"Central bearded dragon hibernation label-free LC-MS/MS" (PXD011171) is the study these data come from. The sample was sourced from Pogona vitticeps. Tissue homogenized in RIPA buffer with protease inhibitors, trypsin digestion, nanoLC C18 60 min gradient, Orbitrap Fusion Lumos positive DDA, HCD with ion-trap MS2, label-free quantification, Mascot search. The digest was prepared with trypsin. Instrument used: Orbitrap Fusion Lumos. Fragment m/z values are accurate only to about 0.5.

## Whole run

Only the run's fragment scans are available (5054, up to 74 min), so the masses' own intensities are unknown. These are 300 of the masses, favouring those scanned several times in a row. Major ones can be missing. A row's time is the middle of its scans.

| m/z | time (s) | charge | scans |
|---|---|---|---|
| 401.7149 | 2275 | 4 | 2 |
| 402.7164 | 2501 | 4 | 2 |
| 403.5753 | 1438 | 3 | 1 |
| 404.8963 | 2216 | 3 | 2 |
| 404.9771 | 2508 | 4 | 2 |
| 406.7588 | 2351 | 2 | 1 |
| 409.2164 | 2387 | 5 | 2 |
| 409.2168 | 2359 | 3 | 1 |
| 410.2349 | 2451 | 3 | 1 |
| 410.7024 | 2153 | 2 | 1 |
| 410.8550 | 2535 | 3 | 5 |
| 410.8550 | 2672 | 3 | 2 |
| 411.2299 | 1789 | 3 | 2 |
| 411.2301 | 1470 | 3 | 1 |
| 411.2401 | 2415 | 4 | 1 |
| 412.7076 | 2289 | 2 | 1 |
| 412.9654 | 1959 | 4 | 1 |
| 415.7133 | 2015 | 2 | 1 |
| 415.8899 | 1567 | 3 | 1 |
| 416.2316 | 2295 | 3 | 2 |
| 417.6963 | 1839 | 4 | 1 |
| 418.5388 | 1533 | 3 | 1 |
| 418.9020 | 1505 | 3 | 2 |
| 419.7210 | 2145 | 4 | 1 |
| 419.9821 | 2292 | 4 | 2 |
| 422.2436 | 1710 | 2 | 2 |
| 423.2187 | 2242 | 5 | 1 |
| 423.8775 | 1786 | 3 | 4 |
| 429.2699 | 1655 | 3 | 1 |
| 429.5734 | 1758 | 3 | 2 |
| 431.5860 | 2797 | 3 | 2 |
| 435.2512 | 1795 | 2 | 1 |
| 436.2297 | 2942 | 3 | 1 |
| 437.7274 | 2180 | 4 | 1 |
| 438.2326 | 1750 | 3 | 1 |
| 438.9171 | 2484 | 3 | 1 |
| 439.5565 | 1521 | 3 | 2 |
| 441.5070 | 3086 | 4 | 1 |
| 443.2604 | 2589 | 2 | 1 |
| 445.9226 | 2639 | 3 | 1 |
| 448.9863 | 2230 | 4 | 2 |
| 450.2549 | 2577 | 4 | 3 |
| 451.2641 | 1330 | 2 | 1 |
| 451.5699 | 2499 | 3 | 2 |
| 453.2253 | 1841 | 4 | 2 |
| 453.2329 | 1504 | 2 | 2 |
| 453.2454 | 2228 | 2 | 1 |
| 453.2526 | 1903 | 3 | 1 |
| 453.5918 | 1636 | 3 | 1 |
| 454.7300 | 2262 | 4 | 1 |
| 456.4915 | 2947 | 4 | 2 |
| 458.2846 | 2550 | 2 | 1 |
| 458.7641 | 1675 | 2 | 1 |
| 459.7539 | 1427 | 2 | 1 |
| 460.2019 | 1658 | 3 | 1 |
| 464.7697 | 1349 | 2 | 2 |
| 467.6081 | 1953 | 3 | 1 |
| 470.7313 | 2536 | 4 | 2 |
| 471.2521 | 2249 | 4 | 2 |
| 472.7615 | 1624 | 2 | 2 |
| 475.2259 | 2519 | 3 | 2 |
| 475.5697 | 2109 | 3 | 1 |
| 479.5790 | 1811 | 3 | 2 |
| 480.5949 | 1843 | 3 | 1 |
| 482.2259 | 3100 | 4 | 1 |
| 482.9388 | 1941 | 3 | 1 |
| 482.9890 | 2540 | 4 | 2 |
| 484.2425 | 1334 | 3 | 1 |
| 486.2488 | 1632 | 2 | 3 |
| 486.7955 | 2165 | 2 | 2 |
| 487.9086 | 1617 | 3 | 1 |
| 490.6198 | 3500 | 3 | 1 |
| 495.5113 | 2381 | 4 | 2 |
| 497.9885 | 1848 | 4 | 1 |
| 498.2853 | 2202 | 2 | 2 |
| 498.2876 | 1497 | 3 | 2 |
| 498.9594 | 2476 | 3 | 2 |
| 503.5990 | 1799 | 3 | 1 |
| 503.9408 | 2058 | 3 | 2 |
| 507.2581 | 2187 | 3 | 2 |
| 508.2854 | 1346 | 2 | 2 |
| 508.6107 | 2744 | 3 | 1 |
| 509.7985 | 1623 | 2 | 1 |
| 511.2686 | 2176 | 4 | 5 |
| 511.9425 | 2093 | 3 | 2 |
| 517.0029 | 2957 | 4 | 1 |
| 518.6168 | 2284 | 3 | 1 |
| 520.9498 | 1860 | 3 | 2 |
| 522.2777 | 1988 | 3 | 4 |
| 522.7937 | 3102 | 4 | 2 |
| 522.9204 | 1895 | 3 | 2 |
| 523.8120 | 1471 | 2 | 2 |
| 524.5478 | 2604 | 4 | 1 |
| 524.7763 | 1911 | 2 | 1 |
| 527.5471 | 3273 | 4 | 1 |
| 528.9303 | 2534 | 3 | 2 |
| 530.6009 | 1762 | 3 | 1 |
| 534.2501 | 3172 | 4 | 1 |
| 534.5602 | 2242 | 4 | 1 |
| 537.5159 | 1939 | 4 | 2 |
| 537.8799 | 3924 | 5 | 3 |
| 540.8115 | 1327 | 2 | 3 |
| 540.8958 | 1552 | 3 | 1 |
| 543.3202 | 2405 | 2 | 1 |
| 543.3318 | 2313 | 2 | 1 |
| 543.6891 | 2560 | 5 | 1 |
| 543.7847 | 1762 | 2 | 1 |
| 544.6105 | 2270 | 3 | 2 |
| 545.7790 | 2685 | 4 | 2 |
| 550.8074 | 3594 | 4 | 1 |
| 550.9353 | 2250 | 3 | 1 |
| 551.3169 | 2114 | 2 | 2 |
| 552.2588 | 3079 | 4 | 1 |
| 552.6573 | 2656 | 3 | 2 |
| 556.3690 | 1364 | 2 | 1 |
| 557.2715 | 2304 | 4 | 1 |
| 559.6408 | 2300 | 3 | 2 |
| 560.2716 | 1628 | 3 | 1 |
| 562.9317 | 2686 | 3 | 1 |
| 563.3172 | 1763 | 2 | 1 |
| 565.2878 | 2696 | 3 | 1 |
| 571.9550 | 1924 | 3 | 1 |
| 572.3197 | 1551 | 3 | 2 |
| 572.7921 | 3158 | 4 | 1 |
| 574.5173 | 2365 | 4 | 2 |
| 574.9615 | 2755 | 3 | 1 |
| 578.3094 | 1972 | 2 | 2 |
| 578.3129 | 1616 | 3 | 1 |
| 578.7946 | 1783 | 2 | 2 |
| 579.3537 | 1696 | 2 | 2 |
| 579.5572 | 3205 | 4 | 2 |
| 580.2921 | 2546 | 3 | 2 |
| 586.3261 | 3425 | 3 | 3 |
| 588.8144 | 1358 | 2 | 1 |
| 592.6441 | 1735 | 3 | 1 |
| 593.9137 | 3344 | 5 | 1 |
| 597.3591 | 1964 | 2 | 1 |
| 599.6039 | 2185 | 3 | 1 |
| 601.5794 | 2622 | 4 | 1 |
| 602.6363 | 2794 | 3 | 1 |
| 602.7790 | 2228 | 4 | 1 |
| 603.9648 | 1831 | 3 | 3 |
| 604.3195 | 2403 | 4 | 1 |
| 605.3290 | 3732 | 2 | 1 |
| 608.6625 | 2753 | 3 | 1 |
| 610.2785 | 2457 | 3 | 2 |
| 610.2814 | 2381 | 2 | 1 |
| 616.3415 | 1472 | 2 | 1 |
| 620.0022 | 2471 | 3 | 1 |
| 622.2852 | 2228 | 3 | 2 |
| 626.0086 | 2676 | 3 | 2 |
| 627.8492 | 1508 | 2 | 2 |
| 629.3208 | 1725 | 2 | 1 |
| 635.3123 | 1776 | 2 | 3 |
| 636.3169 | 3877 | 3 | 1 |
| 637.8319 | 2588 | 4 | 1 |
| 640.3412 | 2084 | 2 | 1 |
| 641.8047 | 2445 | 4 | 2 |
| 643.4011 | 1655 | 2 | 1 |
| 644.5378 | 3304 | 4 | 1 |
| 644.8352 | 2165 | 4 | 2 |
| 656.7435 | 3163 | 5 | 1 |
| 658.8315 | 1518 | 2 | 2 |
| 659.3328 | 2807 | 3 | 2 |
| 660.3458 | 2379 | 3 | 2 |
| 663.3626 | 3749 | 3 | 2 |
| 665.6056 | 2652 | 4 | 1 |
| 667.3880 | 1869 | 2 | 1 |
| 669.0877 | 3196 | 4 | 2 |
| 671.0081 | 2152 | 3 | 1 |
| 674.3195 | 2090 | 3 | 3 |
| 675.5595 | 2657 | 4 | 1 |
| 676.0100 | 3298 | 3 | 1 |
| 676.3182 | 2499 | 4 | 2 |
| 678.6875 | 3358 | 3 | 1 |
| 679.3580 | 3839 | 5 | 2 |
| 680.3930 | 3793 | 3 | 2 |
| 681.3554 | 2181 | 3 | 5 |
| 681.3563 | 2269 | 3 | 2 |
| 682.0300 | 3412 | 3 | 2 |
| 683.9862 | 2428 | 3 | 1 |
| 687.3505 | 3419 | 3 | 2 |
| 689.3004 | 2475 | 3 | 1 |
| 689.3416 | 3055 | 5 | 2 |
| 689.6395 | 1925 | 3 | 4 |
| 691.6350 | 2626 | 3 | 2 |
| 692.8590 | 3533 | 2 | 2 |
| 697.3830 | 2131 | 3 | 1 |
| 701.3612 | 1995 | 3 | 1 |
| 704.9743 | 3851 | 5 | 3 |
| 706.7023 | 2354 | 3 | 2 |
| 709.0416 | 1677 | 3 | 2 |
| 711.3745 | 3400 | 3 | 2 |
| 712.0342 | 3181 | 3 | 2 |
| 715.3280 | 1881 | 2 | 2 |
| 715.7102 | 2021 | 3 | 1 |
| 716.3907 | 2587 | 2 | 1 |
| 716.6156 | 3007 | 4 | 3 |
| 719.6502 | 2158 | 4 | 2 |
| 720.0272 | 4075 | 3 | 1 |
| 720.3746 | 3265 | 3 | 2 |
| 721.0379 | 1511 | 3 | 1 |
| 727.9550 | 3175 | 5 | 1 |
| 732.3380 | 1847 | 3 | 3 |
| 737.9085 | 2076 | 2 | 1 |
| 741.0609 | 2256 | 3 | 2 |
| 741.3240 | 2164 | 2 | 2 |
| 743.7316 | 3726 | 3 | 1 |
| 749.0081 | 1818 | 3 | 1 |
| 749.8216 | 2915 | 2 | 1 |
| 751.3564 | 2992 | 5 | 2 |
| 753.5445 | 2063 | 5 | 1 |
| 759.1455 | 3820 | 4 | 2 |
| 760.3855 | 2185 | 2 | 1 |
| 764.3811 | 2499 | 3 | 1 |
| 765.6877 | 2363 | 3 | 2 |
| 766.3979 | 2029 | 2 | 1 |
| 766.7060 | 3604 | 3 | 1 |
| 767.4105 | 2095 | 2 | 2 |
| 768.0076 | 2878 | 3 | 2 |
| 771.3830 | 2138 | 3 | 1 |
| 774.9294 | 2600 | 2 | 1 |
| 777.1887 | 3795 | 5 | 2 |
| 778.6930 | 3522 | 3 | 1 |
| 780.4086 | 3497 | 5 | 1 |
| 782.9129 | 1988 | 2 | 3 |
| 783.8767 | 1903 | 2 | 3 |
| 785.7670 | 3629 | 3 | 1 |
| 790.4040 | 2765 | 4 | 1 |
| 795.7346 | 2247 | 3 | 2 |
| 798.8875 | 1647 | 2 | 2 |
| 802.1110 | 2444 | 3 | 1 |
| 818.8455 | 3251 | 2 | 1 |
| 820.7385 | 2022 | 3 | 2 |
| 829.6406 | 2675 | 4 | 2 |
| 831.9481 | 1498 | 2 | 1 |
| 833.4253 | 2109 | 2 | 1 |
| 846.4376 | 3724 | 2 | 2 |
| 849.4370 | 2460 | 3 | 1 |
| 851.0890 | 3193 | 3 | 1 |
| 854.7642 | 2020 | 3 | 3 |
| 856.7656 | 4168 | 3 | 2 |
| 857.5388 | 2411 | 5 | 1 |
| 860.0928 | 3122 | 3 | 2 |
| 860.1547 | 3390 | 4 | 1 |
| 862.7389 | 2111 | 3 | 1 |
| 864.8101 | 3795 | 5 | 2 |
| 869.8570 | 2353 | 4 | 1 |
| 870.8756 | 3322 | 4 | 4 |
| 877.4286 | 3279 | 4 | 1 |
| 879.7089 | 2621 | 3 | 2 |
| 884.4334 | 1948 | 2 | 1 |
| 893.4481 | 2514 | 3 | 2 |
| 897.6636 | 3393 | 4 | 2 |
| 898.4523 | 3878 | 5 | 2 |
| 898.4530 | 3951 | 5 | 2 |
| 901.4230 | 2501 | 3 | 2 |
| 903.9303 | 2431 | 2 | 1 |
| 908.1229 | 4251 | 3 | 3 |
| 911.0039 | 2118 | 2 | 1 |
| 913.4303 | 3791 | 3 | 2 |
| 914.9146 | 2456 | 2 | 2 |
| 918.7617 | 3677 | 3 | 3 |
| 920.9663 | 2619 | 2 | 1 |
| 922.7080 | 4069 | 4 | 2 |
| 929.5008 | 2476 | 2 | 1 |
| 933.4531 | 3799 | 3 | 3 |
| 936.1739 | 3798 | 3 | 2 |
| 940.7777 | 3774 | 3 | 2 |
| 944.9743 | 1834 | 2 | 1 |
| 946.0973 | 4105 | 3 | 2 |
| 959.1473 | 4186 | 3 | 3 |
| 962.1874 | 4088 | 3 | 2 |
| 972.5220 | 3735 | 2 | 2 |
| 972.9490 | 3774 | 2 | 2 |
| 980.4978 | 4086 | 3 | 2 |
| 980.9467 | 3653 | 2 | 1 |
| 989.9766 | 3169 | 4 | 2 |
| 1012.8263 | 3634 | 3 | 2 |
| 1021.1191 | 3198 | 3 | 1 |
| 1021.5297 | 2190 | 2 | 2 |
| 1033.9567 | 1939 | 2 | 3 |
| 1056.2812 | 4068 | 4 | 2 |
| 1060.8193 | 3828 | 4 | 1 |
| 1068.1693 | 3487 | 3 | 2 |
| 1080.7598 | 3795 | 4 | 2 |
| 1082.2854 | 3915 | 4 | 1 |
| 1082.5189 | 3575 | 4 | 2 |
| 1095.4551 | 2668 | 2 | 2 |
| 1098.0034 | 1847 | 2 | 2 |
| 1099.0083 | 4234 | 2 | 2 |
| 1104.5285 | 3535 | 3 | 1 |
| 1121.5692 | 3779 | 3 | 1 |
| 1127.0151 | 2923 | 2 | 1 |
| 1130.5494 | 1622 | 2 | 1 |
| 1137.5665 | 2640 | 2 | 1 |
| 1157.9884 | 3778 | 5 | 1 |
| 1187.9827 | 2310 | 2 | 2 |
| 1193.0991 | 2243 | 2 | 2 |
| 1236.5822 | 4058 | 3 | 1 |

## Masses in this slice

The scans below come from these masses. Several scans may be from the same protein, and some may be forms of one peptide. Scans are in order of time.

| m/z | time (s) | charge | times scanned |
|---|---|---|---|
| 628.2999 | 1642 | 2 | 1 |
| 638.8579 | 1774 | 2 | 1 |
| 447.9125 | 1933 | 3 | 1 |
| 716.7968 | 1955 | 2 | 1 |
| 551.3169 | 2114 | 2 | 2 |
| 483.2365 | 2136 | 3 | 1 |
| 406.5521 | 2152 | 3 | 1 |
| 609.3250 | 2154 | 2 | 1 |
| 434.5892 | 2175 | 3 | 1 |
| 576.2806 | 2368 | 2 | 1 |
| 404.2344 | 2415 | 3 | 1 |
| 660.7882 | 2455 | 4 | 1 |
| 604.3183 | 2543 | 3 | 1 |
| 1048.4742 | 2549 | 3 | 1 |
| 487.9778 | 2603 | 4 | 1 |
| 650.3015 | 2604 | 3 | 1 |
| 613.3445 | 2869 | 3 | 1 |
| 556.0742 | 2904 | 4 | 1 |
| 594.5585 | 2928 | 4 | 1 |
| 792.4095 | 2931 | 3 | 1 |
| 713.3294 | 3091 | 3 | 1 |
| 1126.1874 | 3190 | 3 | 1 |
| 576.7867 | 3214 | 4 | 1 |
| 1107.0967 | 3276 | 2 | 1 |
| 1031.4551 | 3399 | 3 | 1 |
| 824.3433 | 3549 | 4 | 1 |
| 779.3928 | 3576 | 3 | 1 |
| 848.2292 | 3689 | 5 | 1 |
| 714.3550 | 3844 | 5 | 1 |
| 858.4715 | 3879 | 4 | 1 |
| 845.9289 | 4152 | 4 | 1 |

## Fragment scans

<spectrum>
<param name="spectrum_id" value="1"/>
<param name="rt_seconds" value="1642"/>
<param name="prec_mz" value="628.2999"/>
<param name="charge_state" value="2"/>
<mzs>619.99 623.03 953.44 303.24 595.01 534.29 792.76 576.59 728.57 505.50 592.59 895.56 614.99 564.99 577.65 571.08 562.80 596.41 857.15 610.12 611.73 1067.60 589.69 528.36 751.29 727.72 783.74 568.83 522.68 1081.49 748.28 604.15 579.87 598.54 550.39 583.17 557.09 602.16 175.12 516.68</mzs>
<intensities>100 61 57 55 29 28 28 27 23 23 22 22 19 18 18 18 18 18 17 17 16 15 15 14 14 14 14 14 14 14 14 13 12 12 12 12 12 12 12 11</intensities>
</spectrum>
Best candidate: TSGDFKDSDKR
Confidence: 99%
Other candidates: n/a
Source protein: Cytosolic purine 5'-nucleotidase (NT5C2, A0A6J0TJU0)
Peak annotations: 175.12 is y1, 303.24 is y2, 534.29 is y9²⁺, 751.29 is b7, 895.56 is y7, 953.44 is b9, 1067.60 is y9, 1081.49 is b10

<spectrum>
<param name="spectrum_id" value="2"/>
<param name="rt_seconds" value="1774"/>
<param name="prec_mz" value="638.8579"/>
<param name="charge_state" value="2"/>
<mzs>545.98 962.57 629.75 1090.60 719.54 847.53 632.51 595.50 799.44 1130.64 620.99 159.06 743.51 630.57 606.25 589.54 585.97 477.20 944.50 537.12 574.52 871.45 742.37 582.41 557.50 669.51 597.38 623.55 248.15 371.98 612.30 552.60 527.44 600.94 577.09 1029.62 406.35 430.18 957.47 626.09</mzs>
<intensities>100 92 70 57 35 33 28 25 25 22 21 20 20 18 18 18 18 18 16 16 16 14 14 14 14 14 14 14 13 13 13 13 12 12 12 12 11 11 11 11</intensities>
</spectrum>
Best candidate: SVKDKEIASATK
Confidence: 99%
Other candidates: n/a
Source protein: Hyccin 2 isoform X1 (HYCC2, A0A6J0V7E6)
Peak annotations: 159.06 is a2, 248.15 is y2, 406.35 is y4, 430.18 is b4, 477.20 is y5, 545.98 is y10²⁺, 595.50 is y11²⁺, 629.75 is precursor-H2O²⁺, 719.54 is y7, 847.53 is y8, 871.45 is b8, 944.50 is y9-H2O, 962.57 is y9, 1029.62 is b10, 1090.60 is y10, 1130.64 is b11

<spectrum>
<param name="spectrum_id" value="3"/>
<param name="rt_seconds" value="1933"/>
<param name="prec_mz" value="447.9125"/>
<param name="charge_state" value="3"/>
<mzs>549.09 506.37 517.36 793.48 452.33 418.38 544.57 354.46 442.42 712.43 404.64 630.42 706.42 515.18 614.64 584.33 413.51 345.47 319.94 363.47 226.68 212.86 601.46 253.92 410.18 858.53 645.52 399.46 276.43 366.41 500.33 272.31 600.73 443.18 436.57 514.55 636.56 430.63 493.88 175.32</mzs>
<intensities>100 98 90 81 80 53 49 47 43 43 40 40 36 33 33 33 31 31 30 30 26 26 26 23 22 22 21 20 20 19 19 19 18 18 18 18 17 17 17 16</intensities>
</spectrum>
Best candidate: NPRTDKLVNER
Confidence: 95%
Other candidates: n/a
Source protein: Sodium/potassium-transporting ATPase subunit alpha (ATP1A3, A0ABM5ETC5)
Peak annotations: 175.32 is y1, 253.92 is y6³⁺, 410.18 is y10³⁺, 413.51 is b7²⁺, 418.38 is y3, 500.33 is y4-NH3, 517.36 is y4, 584.33 is b5 or b10²⁺, 614.64 is y10²⁺, 630.42 is y5, 712.43 is b6

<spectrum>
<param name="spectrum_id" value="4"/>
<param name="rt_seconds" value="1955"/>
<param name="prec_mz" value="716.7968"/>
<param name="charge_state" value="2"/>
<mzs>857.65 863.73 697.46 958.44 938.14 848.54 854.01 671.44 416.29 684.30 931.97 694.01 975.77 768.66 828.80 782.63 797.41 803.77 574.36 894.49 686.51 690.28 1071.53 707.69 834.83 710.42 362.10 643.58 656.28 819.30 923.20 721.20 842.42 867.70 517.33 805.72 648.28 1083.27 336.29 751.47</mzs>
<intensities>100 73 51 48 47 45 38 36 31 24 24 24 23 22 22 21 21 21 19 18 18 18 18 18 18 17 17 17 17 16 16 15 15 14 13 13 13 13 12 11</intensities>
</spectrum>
Best candidate: NSC[+57.0215]LTC[+57.0215]PQC[+57.0215]HR
Confidence: 90%
Other candidates: n/a
Source protein: E3 ubiquitin-protein ligase TRIM9 isoform X1 (TRIM9, A0ABM5FC67)
Peak annotations: 362.10 is b3, 697.46 is y5, 707.69 is precursor-H2O²⁺, 857.65 is y6, 958.44 is y7, 1071.53 is y8

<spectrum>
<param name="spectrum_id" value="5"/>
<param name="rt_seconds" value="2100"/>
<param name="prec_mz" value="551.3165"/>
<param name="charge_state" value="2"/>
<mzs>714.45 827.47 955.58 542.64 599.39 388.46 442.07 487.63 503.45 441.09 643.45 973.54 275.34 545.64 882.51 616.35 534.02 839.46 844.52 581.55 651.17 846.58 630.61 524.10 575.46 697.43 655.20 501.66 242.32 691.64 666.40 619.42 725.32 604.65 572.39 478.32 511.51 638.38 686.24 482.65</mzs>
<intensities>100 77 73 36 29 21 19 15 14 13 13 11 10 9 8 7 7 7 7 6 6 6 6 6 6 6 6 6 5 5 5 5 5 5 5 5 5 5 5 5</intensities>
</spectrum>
Best candidate: VRDLDDLKK
Confidence: 99%
Other candidates: n/a
Source protein: Sodium/potassium-transporting ATPase subunit alpha (ATP1A3, A0ABM5ETC5)
Peak annotations: 275.34 is y2, 388.46 is y3, 503.45 is y4, 542.64 is precursor-H2O²⁺, 581.55 is b5-H2O, 599.39 is b5, 697.43 is b6-NH3, 714.45 is b6, 827.47 is b7, 846.58 is y7, 955.58 is b8

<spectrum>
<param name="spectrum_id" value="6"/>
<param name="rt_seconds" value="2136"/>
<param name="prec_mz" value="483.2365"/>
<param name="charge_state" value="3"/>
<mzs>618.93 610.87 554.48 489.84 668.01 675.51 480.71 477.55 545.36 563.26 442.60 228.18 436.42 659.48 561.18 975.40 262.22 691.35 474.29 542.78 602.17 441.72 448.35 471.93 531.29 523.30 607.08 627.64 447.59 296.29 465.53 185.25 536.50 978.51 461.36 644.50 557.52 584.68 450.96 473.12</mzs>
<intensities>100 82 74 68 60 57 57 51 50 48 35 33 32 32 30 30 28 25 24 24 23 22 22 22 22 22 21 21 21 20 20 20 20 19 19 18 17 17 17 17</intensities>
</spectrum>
Best candidate: LNIEGTEKGNC[+57.0215]GR
Confidence: 99%
Other candidates: n/a
Source protein: Disintegrin and metalloproteinase domain-containing protein 22 isoform X1 (ADAM22, A0ABM5GNK0)
Peak annotations: 228.18 is b2, 461.36 is y8²⁺, 471.93 is b9²⁺, 477.55 is precursor-H2O³⁺, 489.84 is y9²⁺, 545.36 is y5-H2O or y10-H2O²⁺, 554.48 is y10²⁺, 563.26 is y5, 610.87 is y11²⁺, 668.01 is y12²⁺, 691.35 is y6, 978.51 is y9

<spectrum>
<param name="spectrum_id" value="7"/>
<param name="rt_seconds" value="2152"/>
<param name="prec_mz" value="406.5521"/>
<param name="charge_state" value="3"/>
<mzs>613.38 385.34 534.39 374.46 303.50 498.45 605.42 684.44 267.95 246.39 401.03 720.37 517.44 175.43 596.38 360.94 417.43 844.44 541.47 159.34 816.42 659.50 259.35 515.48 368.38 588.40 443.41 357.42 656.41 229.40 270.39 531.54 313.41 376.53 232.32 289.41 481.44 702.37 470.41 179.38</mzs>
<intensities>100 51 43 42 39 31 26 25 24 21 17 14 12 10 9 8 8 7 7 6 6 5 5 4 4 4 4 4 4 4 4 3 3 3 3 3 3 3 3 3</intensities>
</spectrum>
Best candidate: RLDLDAC[+57.0215]KAR
Confidence: 99%
Other candidates: n/a
Source protein: Endophilin-B2 (SH3GLB2, A0ABM5F774)
Peak annotations: 246.39 is y2, 267.95 is y4²⁺, 270.39 is b2, 303.50 is y5²⁺, 360.94 is y6²⁺, 368.38 is b3-NH3, 374.46 is y3, 385.34 is b3, 401.03 is precursor-H2O³⁺, 417.43 is y7²⁺, 470.41 is a4, 481.44 is b4-NH3, 498.45 is b4, 517.44 is y4-NH3, 531.54 is y9²⁺, 534.39 is y4, 588.40 is y5-NH3, 596.38 is b5-NH3, 605.42 is y5, 613.38 is b5, 684.44 is b6, 720.37 is y6, 844.44 is b7

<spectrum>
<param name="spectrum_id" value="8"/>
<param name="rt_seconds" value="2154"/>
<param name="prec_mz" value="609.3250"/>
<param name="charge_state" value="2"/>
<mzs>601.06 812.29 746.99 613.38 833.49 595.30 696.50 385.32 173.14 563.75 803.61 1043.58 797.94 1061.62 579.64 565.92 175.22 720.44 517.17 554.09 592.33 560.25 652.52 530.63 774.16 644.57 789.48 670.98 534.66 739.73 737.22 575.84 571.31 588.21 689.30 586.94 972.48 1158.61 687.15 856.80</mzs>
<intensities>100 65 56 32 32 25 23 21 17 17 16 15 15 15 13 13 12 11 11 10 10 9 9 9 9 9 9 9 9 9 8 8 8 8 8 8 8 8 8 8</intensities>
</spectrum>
The same neutral mass as scan 7, in a different charge state and at about the same time. The peaks in common include scan 7's b3, b5 and y6.
Best candidate: RLDLDAC[+57.0215]KAR
Confidence: 99%
Other candidates: n/a
Source protein: Endophilin-B2 (SH3GLB2, A0ABM5F774)
Peak annotations: 175.22 is y1, 385.32 is b3, 595.30 is b5-H2O, 613.38 is b5, 720.44 is y6, 833.49 is y7, 972.48 is b8, 1043.58 is b9, 1061.62 is y9

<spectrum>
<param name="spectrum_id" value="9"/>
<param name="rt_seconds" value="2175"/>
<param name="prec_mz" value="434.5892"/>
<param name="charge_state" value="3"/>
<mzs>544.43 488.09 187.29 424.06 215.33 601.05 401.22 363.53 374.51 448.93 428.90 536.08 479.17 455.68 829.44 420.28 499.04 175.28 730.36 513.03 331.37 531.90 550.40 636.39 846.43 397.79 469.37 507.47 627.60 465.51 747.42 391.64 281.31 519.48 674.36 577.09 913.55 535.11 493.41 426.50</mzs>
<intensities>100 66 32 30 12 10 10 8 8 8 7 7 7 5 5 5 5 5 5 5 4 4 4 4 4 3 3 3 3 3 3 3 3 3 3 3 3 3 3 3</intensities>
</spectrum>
Best candidate: TLIKVGETERR
Confidence: 99%
Other candidates: n/a
Source protein: Endophilin-B2 (SH3GLB2, A0ABM5F774)
Peak annotations: 175.28 is y1, 187.29 is a2, 215.33 is b2, 331.37 is y2, 374.51 is y6²⁺, 401.22 is y10³⁺, 424.06 is y7²⁺, 488.09 is y8²⁺, 544.43 is y9²⁺, 601.05 is y10²⁺, 747.42 is y6, 846.43 is y7

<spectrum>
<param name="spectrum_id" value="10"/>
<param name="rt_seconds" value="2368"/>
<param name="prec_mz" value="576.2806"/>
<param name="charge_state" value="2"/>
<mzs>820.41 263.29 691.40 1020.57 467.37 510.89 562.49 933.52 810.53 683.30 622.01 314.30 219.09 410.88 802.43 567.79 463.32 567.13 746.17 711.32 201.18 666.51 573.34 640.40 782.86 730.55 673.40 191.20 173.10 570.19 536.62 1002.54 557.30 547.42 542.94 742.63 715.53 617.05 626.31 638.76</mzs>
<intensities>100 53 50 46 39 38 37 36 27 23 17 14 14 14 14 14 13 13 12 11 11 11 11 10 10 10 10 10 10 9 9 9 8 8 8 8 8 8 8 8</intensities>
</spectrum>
Best candidate: MSIEEVC[+57.0215]RK
Confidence: 99%
Other candidates: n/a
Source protein: Sodium/potassium-transporting ATPase subunit alpha (ATP1A3, A0ABM5ETC5)
Peak annotations: 191.20 is a2, 201.18 is b2-H2O, 219.09 is b2, 314.30 is b3-H2O, 410.88 is y6²⁺, 463.32 is y3, 467.37 is y7²⁺, 510.89 is y8²⁺, 562.49 is y4, 567.13 is precursor-H2O²⁺, 673.40 is y5-H2O, 691.40 is y5, 802.43 is y6-H2O, 820.41 is y6, 933.52 is y7, 1002.54 is y8-H2O, 1020.57 is y8

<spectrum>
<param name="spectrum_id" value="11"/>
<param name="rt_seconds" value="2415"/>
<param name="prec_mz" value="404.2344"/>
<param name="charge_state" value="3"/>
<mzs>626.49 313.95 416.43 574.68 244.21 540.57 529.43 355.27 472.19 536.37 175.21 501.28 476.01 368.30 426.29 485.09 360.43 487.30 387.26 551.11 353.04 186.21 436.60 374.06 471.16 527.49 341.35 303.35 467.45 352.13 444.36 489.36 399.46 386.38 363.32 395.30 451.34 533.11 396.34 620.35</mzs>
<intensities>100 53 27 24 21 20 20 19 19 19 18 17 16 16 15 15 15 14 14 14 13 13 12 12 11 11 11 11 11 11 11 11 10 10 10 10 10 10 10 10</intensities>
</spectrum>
Best candidate: GGQENVPILKR
Confidence: 99%
Other candidates: n/a
Source protein: Sodium/potassium-transporting ATPase subunit alpha (ATP1A3, A0ABM5ETC5)
Peak annotations: 175.21 is y1, 303.35 is y2, 313.95 is y5²⁺, 363.32 is y6²⁺, 416.43 is y3, 485.09 is y8²⁺, 529.43 is y4, 626.49 is y5

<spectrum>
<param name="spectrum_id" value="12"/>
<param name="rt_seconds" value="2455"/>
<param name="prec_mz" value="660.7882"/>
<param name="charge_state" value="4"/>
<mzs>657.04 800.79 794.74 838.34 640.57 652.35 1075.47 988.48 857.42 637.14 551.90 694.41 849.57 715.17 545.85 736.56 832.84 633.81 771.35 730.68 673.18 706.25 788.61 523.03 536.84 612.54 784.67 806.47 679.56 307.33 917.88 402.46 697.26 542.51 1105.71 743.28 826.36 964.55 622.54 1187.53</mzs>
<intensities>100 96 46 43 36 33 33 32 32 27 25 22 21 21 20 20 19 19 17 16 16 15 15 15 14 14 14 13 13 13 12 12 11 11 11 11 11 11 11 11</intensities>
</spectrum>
Best candidate: KISTC[+57.0215]TDHELENHSMYC[+57.0215]VQC[+57.0215]K
Confidence: 99%
Other candidates: n/a
Source protein: E3 ubiquitin-protein ligase TRIM9 isoform X1 (TRIM9, A0ABM5FC67)
Peak annotations: 307.33 is y2, 536.84 is b9²⁺, 551.90 is b14³⁺, 612.54 is y14³⁺, 694.41 is y5, 715.17 is b12²⁺, 800.79 is y19³⁺, 806.47 is b7, 838.34 is y20³⁺, 849.57 is y13²⁺, 857.42 is y6, 917.88 is y14²⁺, 988.48 is y7, 1075.47 is y8

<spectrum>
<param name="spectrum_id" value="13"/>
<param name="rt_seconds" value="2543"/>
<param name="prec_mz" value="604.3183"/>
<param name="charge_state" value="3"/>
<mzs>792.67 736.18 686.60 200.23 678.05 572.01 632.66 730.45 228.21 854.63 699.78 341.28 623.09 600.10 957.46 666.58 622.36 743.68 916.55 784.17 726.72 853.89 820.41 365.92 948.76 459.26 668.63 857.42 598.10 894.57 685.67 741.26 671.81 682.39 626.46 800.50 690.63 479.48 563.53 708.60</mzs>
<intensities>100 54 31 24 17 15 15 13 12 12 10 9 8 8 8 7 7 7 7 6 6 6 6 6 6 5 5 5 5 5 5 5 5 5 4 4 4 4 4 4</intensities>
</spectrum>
Best candidate: NILVQTPEADSPQSRR
Confidence: 90%
Other candidates: n/a
Source protein: E3 ubiquitin-protein ligase TRIM9 isoform X1 (TRIM9, A0ABM5FC67)
Peak annotations: 200.23 is a2, 228.21 is b2, 341.28 is b3, 365.92 is y6²⁺, 572.01 is y10²⁺, 622.36 is y11²⁺, 626.46 is y5-NH3, 686.60 is y12²⁺, 730.45 is y6, 736.18 is y13²⁺, 792.67 is y14²⁺, 916.55 is y8

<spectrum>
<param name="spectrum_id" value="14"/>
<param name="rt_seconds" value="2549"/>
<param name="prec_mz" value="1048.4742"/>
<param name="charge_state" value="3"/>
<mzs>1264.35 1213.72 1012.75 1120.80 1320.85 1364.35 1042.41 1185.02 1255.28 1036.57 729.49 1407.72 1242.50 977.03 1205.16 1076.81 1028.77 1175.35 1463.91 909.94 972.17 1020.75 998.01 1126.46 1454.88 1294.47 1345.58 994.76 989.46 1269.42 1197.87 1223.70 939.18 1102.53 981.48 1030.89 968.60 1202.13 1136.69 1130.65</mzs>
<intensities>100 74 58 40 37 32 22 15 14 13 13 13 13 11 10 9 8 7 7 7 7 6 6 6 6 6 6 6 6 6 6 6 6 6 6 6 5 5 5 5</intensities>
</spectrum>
Best candidate: VDNSSLTGESEPQTRSPDC[+57.0215]THDNPLETR as its M+1 isotope
Confidence: 90%
Other candidates: n/a
Source protein: Sodium/potassium-transporting ATPase subunit alpha (ATP1A3, A0ABM5ETC5)
Peak annotations: 729.49 is y6, 977.03 is y26³⁺, 981.48 is y8, 1012.75 is y17²⁺, 1042.41 is precursor-H2O³⁺, 1076.81 is y18²⁺, 1102.53 is b11-NH3, 1120.80 is y19²⁺, 1185.02 is y20²⁺, 1213.72 is y21²⁺, 1242.50 is y10, 1255.28 is y22-H2O²⁺, 1264.35 is y22²⁺, 1320.85 is y23²⁺, 1364.35 is y24²⁺, 1407.72 is y25²⁺, 1454.88 is y12

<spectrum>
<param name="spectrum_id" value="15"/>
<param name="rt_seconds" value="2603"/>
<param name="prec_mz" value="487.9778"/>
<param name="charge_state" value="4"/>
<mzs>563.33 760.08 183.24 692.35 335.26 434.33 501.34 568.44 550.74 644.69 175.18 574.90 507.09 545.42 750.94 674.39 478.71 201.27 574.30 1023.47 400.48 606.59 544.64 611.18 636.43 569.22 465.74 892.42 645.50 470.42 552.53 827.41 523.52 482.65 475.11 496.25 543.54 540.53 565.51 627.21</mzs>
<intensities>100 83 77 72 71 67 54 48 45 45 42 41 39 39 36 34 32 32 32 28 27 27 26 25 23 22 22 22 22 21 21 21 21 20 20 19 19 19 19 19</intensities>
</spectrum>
Best candidate: EVAMTEHKMSIEEVC[+57.0215]R
Confidence: 99%
Other candidates: n/a
Source protein: Sodium/potassium-transporting ATPase subunit alpha (ATP1A3, A0ABM5ETC5)
Peak annotations: 175.18 is y1, 201.27 is a2, 335.26 is y2, 434.33 is y3, 507.09 is y12³⁺, 550.74 is y13³⁺, 563.33 is y4, 574.30 is y14³⁺, 644.69 is y10²⁺, 692.35 is y5, 760.08 is y12²⁺, 892.42 is y7, 1023.47 is y8

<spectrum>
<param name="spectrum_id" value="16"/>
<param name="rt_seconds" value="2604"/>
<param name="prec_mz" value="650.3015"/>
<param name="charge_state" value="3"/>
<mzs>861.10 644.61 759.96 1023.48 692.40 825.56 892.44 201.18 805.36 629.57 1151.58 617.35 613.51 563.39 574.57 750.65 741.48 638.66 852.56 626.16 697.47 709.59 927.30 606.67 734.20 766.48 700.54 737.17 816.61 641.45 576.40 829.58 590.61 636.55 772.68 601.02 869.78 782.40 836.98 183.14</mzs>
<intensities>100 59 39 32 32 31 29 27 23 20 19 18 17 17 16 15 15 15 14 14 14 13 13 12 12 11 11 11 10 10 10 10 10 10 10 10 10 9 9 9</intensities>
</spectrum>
Same neutral mass as scan 15, at another charge and at about the same time. The peaks in common include scan 15's y4, y5, y7, y8, y12²⁺ and y14³⁺.
Best candidate: EVAMTEHKMSIEEVC[+57.0215]R
Confidence: 99%
Other candidates: n/a
Source protein: Sodium/potassium-transporting ATPase subunit alpha (ATP1A3, A0ABM5ETC5)
Peak annotations: 201.18 is a2, 563.39 is y4, 574.57 is y14³⁺, 576.40 is y9²⁺, 629.57 is b11²⁺, 692.40 is y5, 700.54 is y11-H2O²⁺, 709.59 is y11²⁺, 759.96 is y12²⁺, 805.36 is y6, 816.61 is y13-H2O²⁺, 825.56 is y13²⁺, 861.10 is y14²⁺, 892.44 is y7, 1023.48 is y8, 1151.58 is y9

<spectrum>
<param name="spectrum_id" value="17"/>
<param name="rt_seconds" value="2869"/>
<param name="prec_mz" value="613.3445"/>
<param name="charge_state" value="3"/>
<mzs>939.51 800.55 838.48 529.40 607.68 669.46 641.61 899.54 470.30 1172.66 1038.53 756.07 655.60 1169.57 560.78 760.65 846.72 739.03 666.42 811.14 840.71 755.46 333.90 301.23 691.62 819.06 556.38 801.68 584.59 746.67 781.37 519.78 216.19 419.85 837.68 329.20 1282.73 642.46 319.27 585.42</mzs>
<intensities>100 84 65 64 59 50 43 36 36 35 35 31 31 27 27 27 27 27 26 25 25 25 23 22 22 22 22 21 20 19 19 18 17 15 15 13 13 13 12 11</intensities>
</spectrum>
Best candidate: SAGIKVIMVTGDHPITAK
Confidence: 99%
Other candidates: n/a
Source protein: Sodium/potassium-transporting ATPase subunit alpha (ATP1A3, A0ABM5ETC5)
Peak annotations: 216.19 is b3, 301.23 is y3-H2O or a4, 319.27 is y3, 329.20 is b4, 333.90 is y6²⁺, 419.85 is y8²⁺, 470.30 is y9²⁺, 519.78 is y10²⁺, 529.40 is y5, 556.38 is b6, 560.78 is y16³⁺, 584.59 is y17³⁺, 607.68 is precursor-H2O³⁺, 641.61 is y12²⁺, 655.60 is b13²⁺, 666.42 is y6, 669.46 is b7, 691.62 is y13²⁺, 746.67 is y14-H2O²⁺, 755.46 is y14²⁺, 760.65 is b15²⁺, 781.37 is y7, 800.55 is b8, 801.68 is b8 M+1, 811.14 is b16²⁺, 837.68 is b17-H2O²⁺, 838.48 is y8, 840.71 is y16²⁺, 846.72 is b17²⁺, 899.54 is b9, 939.51 is y9, 1038.53 is y10, 1169.57 is y11, 1172.66 is b12, 1282.73 is y12

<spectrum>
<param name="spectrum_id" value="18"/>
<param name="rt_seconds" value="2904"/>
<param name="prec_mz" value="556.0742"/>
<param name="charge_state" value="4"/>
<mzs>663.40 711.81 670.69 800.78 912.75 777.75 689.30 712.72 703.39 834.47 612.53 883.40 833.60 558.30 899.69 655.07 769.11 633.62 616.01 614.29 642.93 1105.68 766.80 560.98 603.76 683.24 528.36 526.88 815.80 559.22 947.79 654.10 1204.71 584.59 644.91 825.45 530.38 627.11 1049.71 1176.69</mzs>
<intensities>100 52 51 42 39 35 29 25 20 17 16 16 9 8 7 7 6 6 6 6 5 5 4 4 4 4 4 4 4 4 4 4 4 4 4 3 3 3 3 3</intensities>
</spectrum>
Relative to scan 17, this peptide measures about 383.26 Da heavier. Shared peaks include scan 17's b8 and b9. Moved by the same mass, divided by the ion's charge: scan 17's y5 to 912.75 (y9 here), y6 to 1049.71 (y10 here), y10²⁺ to 711.81 (y14²⁺ here), y12²⁺ to 833.60 (y16²⁺ here), y13²⁺ to 883.40 (y17²⁺ here).
Best candidate: SAGIKVIMVTGDHPITAKAIAK
Confidence: 90%
Other candidates: n/a
Source protein: Sodium/potassium-transporting ATPase subunit alpha (ATP1A3, A0ABM5ETC5)
Peak annotations: 530.38 is y5, 584.59 is y6-NH3, 711.81 is y14²⁺, 800.78 is b8, 815.80 is y8, 833.60 is y16²⁺, 883.40 is y17²⁺, 899.69 is b9, 912.75 is y9, 1049.71 is y10

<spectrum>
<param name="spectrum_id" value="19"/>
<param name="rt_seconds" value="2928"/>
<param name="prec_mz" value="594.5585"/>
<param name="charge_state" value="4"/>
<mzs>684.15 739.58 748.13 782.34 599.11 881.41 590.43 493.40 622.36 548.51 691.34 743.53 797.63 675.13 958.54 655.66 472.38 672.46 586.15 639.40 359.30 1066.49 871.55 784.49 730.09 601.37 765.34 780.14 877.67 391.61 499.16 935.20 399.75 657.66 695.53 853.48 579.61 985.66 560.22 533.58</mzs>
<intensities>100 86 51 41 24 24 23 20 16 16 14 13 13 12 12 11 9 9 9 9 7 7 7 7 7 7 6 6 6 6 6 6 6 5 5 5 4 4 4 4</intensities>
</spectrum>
Best candidate: KYNTDC[+57.0215]VQGLTHSKAAEILAR
Confidence: 99%
Other candidates: n/a
Source protein: Sodium/potassium-transporting ATPase subunit alpha (ATP1A3, A0ABM5ETC5)
Peak annotations: 359.30 is y3, 391.61 is b6²⁺, 472.38 is y4, 548.51 is y10²⁺, 599.11 is y11²⁺, 601.37 is y5, 622.36 is b5, 655.66 is y12²⁺, 672.46 is y6, 675.13 is y13-H2O²⁺, 684.15 is y13²⁺, 743.53 is y7, 748.13 is y14²⁺, 765.34 is b6-NH3, 782.34 is b6, 797.63 is y15²⁺, 871.55 is y8, 877.67 is y16²⁺, 881.41 is b7, 935.20 is y17²⁺, 958.54 is y9, 985.66 is y18²⁺, 1066.49 is b9

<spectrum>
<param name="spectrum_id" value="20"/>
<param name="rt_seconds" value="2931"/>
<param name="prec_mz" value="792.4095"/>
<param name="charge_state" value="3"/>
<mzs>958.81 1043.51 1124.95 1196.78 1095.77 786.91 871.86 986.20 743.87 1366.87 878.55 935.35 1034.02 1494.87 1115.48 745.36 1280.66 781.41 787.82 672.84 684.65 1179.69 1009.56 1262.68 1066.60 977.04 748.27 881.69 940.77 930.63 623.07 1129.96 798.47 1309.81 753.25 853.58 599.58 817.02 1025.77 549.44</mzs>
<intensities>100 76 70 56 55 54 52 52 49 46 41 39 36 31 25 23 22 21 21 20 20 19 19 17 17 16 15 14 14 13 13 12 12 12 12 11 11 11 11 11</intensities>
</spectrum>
Same neutral mass as scan 19, in a different charge state and at about the same time. Recurring here: that scan's b7, b9, y8, y9, y14²⁺ and y17²⁺.
Best candidate: KYNTDC[+57.0215]VQGLTHSKAAEILAR
Confidence: 99%
Other candidates: n/a
Source protein: Sodium/potassium-transporting ATPase subunit alpha (ATP1A3, A0ABM5ETC5)
Peak annotations: 748.27 is y14²⁺, 753.25 is b13²⁺, 817.02 is b14²⁺, 853.58 is y8-H2O or a7, 871.86 is y8, 881.69 is b7, 935.35 is y17²⁺, 940.77 is y9-H2O, 958.81 is y9, 1009.56 is b8, 1066.60 is b9, 1095.77 is y10, 1179.69 is b10, 1196.78 is y11, 1262.68 is b11-H2O, 1280.66 is b11, 1309.81 is y12, 1366.87 is y13, 1494.87 is y14

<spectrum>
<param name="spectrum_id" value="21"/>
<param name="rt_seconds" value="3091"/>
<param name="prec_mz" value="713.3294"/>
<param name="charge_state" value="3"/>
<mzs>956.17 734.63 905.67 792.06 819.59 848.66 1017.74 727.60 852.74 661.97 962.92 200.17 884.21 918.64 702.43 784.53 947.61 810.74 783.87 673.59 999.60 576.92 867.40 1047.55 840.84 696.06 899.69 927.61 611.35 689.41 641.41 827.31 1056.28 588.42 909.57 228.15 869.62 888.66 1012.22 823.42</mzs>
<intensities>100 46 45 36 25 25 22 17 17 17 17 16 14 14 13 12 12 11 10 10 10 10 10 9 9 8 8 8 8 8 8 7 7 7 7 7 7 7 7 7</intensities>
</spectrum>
Best candidate: NLTNLDWEERPGTNYC[+57.0215]R
Confidence: 99%
Other candidates: n/a
Source protein: Glutamate receptor (GRIN2B, A0ABM5GF56)
Peak annotations: 200.17 is a2, 228.15 is b2, 576.92 is y9²⁺, 641.41 is y10²⁺, 734.63 is y11²⁺, 792.06 is y12²⁺, 848.66 is y13²⁺, 867.40 is y7, 905.67 is y14²⁺, 956.17 is y15²⁺

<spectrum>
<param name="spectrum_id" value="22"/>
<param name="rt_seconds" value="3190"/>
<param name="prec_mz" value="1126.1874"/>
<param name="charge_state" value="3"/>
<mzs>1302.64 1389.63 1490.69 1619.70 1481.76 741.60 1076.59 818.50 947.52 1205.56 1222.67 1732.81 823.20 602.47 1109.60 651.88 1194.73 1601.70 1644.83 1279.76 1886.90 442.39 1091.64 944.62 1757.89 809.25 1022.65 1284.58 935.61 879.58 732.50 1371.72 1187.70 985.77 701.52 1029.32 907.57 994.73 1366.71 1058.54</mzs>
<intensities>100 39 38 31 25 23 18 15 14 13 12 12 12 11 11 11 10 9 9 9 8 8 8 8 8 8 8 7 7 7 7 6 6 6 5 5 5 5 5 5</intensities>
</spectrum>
Best candidate: RKISSESFSSLGSDYLETSPEEESEC[+57.0215]PVAR
Confidence: 99%
Other candidates: n/a
Source protein: guanylate cyclase (GUCY1A2, A0ABM5FWG8)
Peak annotations: 442.39 is y4, 602.47 is y5, 651.88 is y11²⁺, 701.52 is b6, 741.60 is b14²⁺, 818.50 is y7, 823.20 is b15²⁺, 879.58 is b16²⁺, 907.57 is a8, 935.61 is b8, 947.52 is y8, 985.77 is b18-H2O²⁺, 994.73 is b18²⁺, 1022.65 is b9, 1058.54 is y9-H2O, 1076.59 is y9, 1091.64 is b10-H2O, 1109.60 is b10, 1194.73 is a11, 1205.56 is y10, 1222.67 is b11, 1279.76 is b12, 1284.58 is y11-H2O, 1302.64 is y11, 1366.71 is b13, 1371.72 is y12-H2O, 1389.63 is y12, 1481.76 is b14, 1490.69 is y13, 1601.70 is y14-H2O or b29²⁺, 1619.70 is y14, 1644.83 is b15, 1732.81 is y15, 1757.89 is b16, 1886.90 is b17

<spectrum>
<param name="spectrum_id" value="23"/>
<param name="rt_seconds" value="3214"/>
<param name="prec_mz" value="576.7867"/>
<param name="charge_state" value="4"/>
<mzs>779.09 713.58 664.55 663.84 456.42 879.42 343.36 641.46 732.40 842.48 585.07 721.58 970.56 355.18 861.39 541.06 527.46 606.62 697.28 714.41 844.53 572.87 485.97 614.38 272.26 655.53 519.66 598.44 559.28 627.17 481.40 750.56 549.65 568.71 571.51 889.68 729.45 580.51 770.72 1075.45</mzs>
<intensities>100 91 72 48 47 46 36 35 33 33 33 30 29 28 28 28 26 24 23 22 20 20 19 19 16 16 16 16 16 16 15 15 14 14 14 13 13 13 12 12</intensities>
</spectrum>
Best candidate: QHSYDTFVDLQKEDAALAPR
Confidence: 99%
Other candidates: n/a
Source protein: Glutamate receptor (GRIN2B, A0ABM5GF56)
Peak annotations: 272.26 is y2, 343.36 is y3, 456.42 is y4, 485.97 is y9²⁺, 527.46 is y5, 541.06 is y10-H2O²⁺, 580.51 is y6-H2O, 598.44 is y6, 606.62 is y11²⁺, 614.38 is b5-NH3, 663.84 is y12²⁺, 713.58 is y7 or y13²⁺, 732.40 is b6, 842.48 is y8, 861.39 is b7-H2O, 879.42 is b7, 889.68 is b15²⁺, 970.56 is y9, 1075.45 is b9-H2O

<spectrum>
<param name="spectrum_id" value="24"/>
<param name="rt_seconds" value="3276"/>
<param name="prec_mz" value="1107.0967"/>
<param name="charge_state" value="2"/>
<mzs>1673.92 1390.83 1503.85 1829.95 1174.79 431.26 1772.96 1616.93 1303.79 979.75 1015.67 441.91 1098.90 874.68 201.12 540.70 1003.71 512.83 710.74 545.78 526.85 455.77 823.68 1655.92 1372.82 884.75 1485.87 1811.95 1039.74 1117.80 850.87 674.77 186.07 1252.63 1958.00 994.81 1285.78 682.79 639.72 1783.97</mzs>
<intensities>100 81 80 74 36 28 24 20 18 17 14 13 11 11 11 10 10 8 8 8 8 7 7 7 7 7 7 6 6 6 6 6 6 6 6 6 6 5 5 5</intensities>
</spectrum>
Best candidate: AIAKGVGIISEGNETVEDIAAR
Confidence: 99%
Other candidates: n/a
Source protein: Sodium/potassium-transporting ATPase subunit alpha (ATP1A3, A0ABM5ETC5)
Peak annotations: 540.70 is b6, 682.79 is a8, 710.74 is b8, 823.68 is b9, 874.68 is y8, 979.75 is y19²⁺, 1003.71 is y9, 1039.74 is b11, 1117.80 is y10, 1174.79 is y11, 1285.78 is y12-H2O, 1303.79 is y12, 1372.82 is y13-H2O, 1390.83 is y13, 1485.87 is y14-H2O, 1503.85 is y14, 1616.93 is y15, 1655.92 is y16-H2O, 1673.92 is y16, 1772.96 is y17, 1783.97 is b18, 1811.95 is y18-H2O, 1829.95 is y18, 1958.00 is y19

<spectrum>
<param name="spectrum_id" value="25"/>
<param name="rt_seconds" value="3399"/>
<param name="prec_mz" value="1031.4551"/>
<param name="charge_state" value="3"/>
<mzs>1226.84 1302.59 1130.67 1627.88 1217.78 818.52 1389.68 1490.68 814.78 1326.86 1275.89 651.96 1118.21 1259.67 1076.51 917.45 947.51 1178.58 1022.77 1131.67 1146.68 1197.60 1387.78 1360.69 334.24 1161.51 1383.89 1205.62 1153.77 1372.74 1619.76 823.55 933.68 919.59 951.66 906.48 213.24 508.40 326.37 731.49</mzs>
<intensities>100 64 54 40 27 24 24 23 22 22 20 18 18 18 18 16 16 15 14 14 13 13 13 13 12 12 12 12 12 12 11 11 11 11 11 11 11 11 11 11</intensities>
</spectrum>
Against scan 22, this peptide measures about 284.20 Da lighter. Recurring here: scan 22's y8, y9, y10, y11, y11²⁺, y12, y13 and y14. Moved by the same mass: scan 22's b14 to 1197.60 (b12 here), b15 to 1360.69 (b13 here).
Best candidate: ISSESFSSLGSDYLETSPEEESEC[+57.0215]PVAR
Confidence: 90%
Other candidates: n/a
Source protein: guanylate cyclase (GUCY1A2, A0ABM5FWG8)
Peak annotations: 326.37 is b6²⁺, 651.96 is y11²⁺, 731.49 is y6, 818.52 is y7, 947.51 is y8, 1076.51 is y9, 1197.60 is b12, 1205.62 is y10, 1302.59 is y11, 1360.69 is b13, 1372.74 is y12-NH3, 1389.68 is y12, 1490.68 is y13, 1619.76 is y14

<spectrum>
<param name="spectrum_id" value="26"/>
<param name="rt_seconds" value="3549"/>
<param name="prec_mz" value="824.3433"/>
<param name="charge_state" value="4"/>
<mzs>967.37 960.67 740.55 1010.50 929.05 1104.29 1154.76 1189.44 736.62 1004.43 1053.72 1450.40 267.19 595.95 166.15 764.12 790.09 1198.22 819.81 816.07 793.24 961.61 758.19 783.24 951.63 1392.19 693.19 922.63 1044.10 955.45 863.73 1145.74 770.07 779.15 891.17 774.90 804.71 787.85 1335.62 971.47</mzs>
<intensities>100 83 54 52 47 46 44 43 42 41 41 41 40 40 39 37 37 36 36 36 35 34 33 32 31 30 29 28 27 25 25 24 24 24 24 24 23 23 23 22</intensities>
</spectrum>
Best candidate: KEERPYC[+57.0215]NIC[+57.0215]EVFGHWTTSC[+57.0215]NDDETF
Confidence: 99%
Other candidates: n/a
Source protein: CAP-Gly domain-containing linker protein 1 isoform X1 (CLIP1, A0ABM5F1S2)
Peak annotations: 166.15 is y1, 267.19 is y2, 595.95 is b9²⁺, 736.62 is b17³⁺, 740.55 is b11²⁺ or y6, 770.07 is b18³⁺, 790.09 is b12²⁺, 819.81 is precursor-H2O⁴⁺, 863.73 is b13²⁺, 929.05 is b22³⁺, 951.63 is b15-H2O²⁺, 960.67 is b15²⁺, 967.37 is b23³⁺, 1010.50 is b24³⁺, 1044.10 is b25³⁺ or y17-H2O²⁺, 1053.72 is b16²⁺, 1104.29 is b17²⁺, 1145.74 is b18-H2O²⁺, 1154.76 is b18²⁺, 1189.44 is y10, 1198.22 is b19²⁺, 1450.40 is b23²⁺

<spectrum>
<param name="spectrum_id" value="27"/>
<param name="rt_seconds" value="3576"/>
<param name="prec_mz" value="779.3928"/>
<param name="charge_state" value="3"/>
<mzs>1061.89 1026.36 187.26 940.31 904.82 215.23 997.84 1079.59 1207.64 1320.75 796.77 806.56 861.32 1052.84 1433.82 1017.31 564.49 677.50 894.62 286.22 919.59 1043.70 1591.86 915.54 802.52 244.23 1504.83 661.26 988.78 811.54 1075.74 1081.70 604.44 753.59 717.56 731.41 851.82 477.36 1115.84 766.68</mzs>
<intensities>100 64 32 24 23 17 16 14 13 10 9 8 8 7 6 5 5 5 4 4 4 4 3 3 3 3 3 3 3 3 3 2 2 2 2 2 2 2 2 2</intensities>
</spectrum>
Best candidate: DVAGDASESALLKC[+57.0215]IELSSGSVK
Confidence: 99%
Other candidates: n/a
Source protein: Sodium/potassium-transporting ATPase subunit alpha (ATP1A3, A0ABM5ETC5)
Peak annotations: 187.26 is a2, 215.23 is b2, 286.22 is b3, 477.36 is y5, 564.49 is y6, 604.44 is y11²⁺, 661.26 is y12²⁺, 677.50 is y7, 717.56 is y13²⁺, 796.77 is y15²⁺, 806.56 is y8, 861.32 is y16²⁺, 904.82 is y17²⁺, 919.59 is y9, 940.31 is y18²⁺, 997.84 is y19²⁺, 1017.31 is y20-H2O²⁺, 1026.36 is y20²⁺, 1052.84 is y21-H2O²⁺, 1061.89 is y21²⁺, 1079.59 is y10, 1207.64 is y11, 1320.75 is y12, 1433.82 is y13, 1504.83 is y14, 1591.86 is y15

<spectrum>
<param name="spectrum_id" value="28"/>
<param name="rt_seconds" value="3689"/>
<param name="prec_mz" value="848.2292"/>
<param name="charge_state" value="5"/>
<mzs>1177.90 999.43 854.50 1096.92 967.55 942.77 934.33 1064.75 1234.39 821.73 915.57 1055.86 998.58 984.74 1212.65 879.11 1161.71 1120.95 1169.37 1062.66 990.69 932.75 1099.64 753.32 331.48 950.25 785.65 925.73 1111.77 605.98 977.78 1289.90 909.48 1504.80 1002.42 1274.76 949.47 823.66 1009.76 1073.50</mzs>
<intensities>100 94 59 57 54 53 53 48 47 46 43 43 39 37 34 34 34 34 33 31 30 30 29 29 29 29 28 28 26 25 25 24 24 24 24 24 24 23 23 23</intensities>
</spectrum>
Best candidate: AC[+57.0215]VIHGTDLKDMTAEQIDEILQNHTEIVFARTSPQQK
Confidence: 90%
Other candidates: n/a
Source protein: Sodium/potassium-transporting ATPase subunit alpha (ATP1A3, A0ABM5ETC5)
Peak annotations: 605.98 is b11²⁺, 753.32 is y13²⁺, 785.65 is y20³⁺ or b21³⁺, 821.73 is y14²⁺ or b15²⁺, 854.50 is b8, 915.57 is y8, 932.75 is y24³⁺, 942.77 is b17²⁺ or y16²⁺, 949.47 is b9-H2O, 967.55 is b9, 1055.86 is y18²⁺, 1062.66 is y9, 1064.75 is b19²⁺, 1120.95 is b20²⁺, 1161.71 is y10, 1177.90 is y20²⁺ or b21²⁺, 1234.39 is y21²⁺, 1274.76 is y11, 1289.90 is b23-H2O²⁺ or y22-NH3²⁺, 1504.80 is y13

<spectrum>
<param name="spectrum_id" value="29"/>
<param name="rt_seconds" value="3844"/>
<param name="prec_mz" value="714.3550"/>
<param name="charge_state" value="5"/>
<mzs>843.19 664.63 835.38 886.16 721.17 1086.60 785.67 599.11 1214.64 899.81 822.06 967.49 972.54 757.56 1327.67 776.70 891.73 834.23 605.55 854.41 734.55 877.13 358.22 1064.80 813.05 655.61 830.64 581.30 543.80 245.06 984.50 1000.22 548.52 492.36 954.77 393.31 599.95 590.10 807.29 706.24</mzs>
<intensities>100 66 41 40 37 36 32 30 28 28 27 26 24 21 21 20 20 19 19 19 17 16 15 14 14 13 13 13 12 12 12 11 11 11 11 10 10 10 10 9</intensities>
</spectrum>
Relative to scan 28, the neutral mass is about 669.37 Da lighter. The peaks in common include scan 28's b8, b9 and b19²⁺. Shifted by that mass, divided by the ion's charge: scan 28's y9 to 393.31 (y3 here), y10 to 492.36 (y4 here), y13 to 835.38 (y7 here), y18²⁺ to 721.17 (y12²⁺ here).
Best candidate: AC[+57.0215]VIHGTDLKDMTAEQIDEILQNHTEIVFAR
Confidence: 99%
Other candidates: n/a
Source protein: Sodium/potassium-transporting ATPase subunit alpha (ATP1A3, A0ABM5ETC5)
Peak annotations: 393.31 is y3, 492.36 is y4, 543.80 is y9²⁺, 548.52 is b10²⁺ or b15³⁺, 581.30 is b5, 664.63 is y11²⁺, 721.17 is y12²⁺, 734.55 is y6, 757.56 is b14²⁺, 785.67 is b21³⁺ or y13²⁺, 813.05 is b15-H2O²⁺, 822.06 is b15²⁺, 835.38 is y7, 843.19 is y14²⁺, 854.41 is b8, 877.13 is b16-H2O²⁺, 886.16 is b16²⁺, 899.81 is y15²⁺ or y23-H2O³⁺, 967.49 is b9, 972.54 is y8, 1000.22 is b18²⁺, 1064.80 is b19²⁺, 1086.60 is y9, 1214.64 is y10, 1327.67 is y11

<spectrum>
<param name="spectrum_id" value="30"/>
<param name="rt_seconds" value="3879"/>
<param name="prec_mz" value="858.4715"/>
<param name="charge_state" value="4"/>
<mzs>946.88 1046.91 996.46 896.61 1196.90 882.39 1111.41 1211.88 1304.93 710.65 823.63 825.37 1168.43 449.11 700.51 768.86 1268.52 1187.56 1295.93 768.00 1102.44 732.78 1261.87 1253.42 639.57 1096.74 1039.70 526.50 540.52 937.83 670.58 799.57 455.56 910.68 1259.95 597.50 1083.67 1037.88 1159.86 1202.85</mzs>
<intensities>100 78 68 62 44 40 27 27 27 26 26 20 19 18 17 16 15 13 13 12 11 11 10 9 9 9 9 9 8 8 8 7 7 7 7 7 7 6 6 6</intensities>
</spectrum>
Against scan 24, the neutral mass is about 1217.68 Da heavier. Recurring here: scan 24's b6, b8, b9 and b11.
Best candidate: AIAKGVGIISEGNETVEDIAARLNIPVSQVNPR
Confidence: 99%
Other candidates: n/a
Source protein: Sodium/potassium-transporting ATPase subunit alpha (ATP1A3, A0ABM5ETC5)
Peak annotations: 449.11 is y8²⁺, 540.52 is b6, 597.50 is b7, 670.58 is b14²⁺, 700.51 is y6, 710.65 is b8, 732.78 is y13²⁺ or b22³⁺, 768.00 is y14²⁺, 799.57 is y7, 823.63 is b9, 882.39 is y16²⁺, 896.61 is y8, 910.68 is b10, 937.83 is y17-H2O²⁺, 946.88 is y17²⁺, 996.46 is y18²⁺, 1037.88 is y19-H2O²⁺, 1039.70 is b11, 1046.91 is y19²⁺, 1096.74 is b12, 1102.44 is y20-H2O²⁺, 1111.41 is y20²⁺, 1168.43 is y21²⁺, 1196.90 is y22²⁺, 1202.85 is b24-H2O²⁺, 1211.88 is b24²⁺, 1268.52 is b25²⁺, 1295.93 is y24-H2O²⁺, 1304.93 is y24²⁺

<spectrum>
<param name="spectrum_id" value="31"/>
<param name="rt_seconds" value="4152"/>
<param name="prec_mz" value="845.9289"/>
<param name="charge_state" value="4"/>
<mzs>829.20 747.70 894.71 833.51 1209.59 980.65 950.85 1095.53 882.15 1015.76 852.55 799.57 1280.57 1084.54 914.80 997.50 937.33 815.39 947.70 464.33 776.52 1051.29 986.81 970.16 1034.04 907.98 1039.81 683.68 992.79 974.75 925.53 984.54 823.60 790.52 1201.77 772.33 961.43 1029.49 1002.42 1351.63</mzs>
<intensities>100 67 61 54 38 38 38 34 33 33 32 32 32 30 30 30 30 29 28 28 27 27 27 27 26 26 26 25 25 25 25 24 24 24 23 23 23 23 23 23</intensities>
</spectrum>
Best candidate: KVPSRVTNGELLAQYMIEAANDFGPQSPYGK
Confidence: 99%
Other candidates: n/a
Source protein: Endophilin-B2 (SH3GLB2, A0ABM5F774)
Peak annotations: 464.33 is y4, 683.68 is b13²⁺, 747.70 is b14²⁺, 776.52 is y7, 815.39 is y8-H2O, 829.20 is b15²⁺, 833.51 is y8, 894.71 is b16²⁺, 950.85 is b17²⁺, 980.65 is y9, 1015.76 is b18²⁺, 1051.29 is b19²⁺, 1095.53 is y10, 1209.59 is y11, 1280.57 is y12, 1351.63 is y13

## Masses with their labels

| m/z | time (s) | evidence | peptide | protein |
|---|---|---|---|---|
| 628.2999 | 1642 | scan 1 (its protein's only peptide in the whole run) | TSGDFKDSDKR | NT5C2 (rests on one peptide) |
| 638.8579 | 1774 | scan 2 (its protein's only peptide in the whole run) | SVKDKEIASATK | HYCC2 (rests on one peptide) |
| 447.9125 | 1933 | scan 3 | NPRTDKLVNER | ATP1A3 |
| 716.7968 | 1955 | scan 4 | NSC[+57.0215]LTC[+57.0215]PQC[+57.0215]HR | TRIM9 |
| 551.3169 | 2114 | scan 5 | VRDLDDLKK | ATP1A3 |
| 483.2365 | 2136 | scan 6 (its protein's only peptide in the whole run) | LNIEGTEKGNC[+57.0215]GR | ADAM22 (rests on one peptide) |
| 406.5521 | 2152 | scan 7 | RLDLDAC[+57.0215]KAR | SH3GLB2 |
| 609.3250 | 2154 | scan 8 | RLDLDAC[+57.0215]KAR | SH3GLB2 |
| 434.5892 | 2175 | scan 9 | TLIKVGETERR | SH3GLB2 |
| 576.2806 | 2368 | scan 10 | MSIEEVC[+57.0215]RK | ATP1A3 |
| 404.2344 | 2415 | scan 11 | GGQENVPILKR | ATP1A3 |
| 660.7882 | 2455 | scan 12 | KISTC[+57.0215]TDHELENHSMYC[+57.0215]VQC[+57.0215]K | TRIM9 |
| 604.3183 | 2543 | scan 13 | NILVQTPEADSPQSRR | TRIM9 |
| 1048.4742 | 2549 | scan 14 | VDNSSLTGESEPQTRSPDC[+57.0215]THDNPLETR as its M+1 isotope | ATP1A3 |
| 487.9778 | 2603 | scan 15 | EVAMTEHKMSIEEVC[+57.0215]R | ATP1A3 |
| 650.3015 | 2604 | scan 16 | EVAMTEHKMSIEEVC[+57.0215]R | ATP1A3 |
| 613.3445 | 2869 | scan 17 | SAGIKVIMVTGDHPITAK | ATP1A3 |
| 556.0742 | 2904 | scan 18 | SAGIKVIMVTGDHPITAKAIAK | ATP1A3 |
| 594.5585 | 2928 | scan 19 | KYNTDC[+57.0215]VQGLTHSKAAEILAR | ATP1A3 |
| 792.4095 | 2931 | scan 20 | KYNTDC[+57.0215]VQGLTHSKAAEILAR | ATP1A3 |
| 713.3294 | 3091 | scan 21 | NLTNLDWEERPGTNYC[+57.0215]R | GRIN2B |
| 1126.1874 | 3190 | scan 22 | RKISSESFSSLGSDYLETSPEEESEC[+57.0215]PVAR | GUCY1A2 |
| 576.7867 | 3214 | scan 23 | QHSYDTFVDLQKEDAALAPR | GRIN2B |
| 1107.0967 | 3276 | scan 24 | AIAKGVGIISEGNETVEDIAAR | ATP1A3 |
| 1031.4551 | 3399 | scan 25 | ISSESFSSLGSDYLETSPEEESEC[+57.0215]PVAR | GUCY1A2 |
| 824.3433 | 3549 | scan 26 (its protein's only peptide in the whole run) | KEERPYC[+57.0215]NIC[+57.0215]EVFGHWTTSC[+57.0215]NDDETF | CLIP1 (rests on one peptide) |
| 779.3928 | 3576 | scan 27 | DVAGDASESALLKC[+57.0215]IELSSGSVK | ATP1A3 |
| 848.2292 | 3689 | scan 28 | AC[+57.0215]VIHGTDLKDMTAEQIDEILQNHTEIVFARTSPQQK | ATP1A3 |
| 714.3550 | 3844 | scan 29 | AC[+57.0215]VIHGTDLKDMTAEQIDEILQNHTEIVFAR | ATP1A3 |
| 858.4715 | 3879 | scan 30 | AIAKGVGIISEGNETVEDIAARLNIPVSQVNPR | ATP1A3 |
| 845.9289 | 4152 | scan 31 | KVPSRVTNGELLAQYMIEAANDFGPQSPYGK | SH3GLB2 |

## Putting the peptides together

- Scans 3, 5, 10, 11, 14, 15, 16, 17, 18, 19, 20, 24, 27, 28, 29 and 30: 14 peptides of Sodium/potassium-transporting ATPase subunit alpha (ATP1A3, A0ABM5ETC5). These scans cover residues 33-78, 217-244, 439-472, 612-662, 666-702 and 842-852 of its 1027 residues.
- Scans 4, 12 and 13: 3 peptides of E3 ubiquitin-protein ligase TRIM9 isoform X1 (TRIM9, A0ABM5FC67). These scans cover residues 36-51, 145-155 and 247-267 of its 817 residues.
- Scans 7, 8, 9 and 31: 3 peptides of Endophilin-B2 (SH3GLB2, A0ABM5F774). These scans cover residues 83-124 and 166-175 of its 409 residues.
- Scans 21 and 23: 2 peptides of Glutamate receptor (GRIN2B, A0ABM5GF56). These scans cover residues 1213-1229 and 1316-1335 of its 1502 residues.
- Scans 22 and 25: 2 peptides of guanylate cyclase (GUCY1A2, A0ABM5FWG8). These scans cover residues 4-33 of its 769 residues.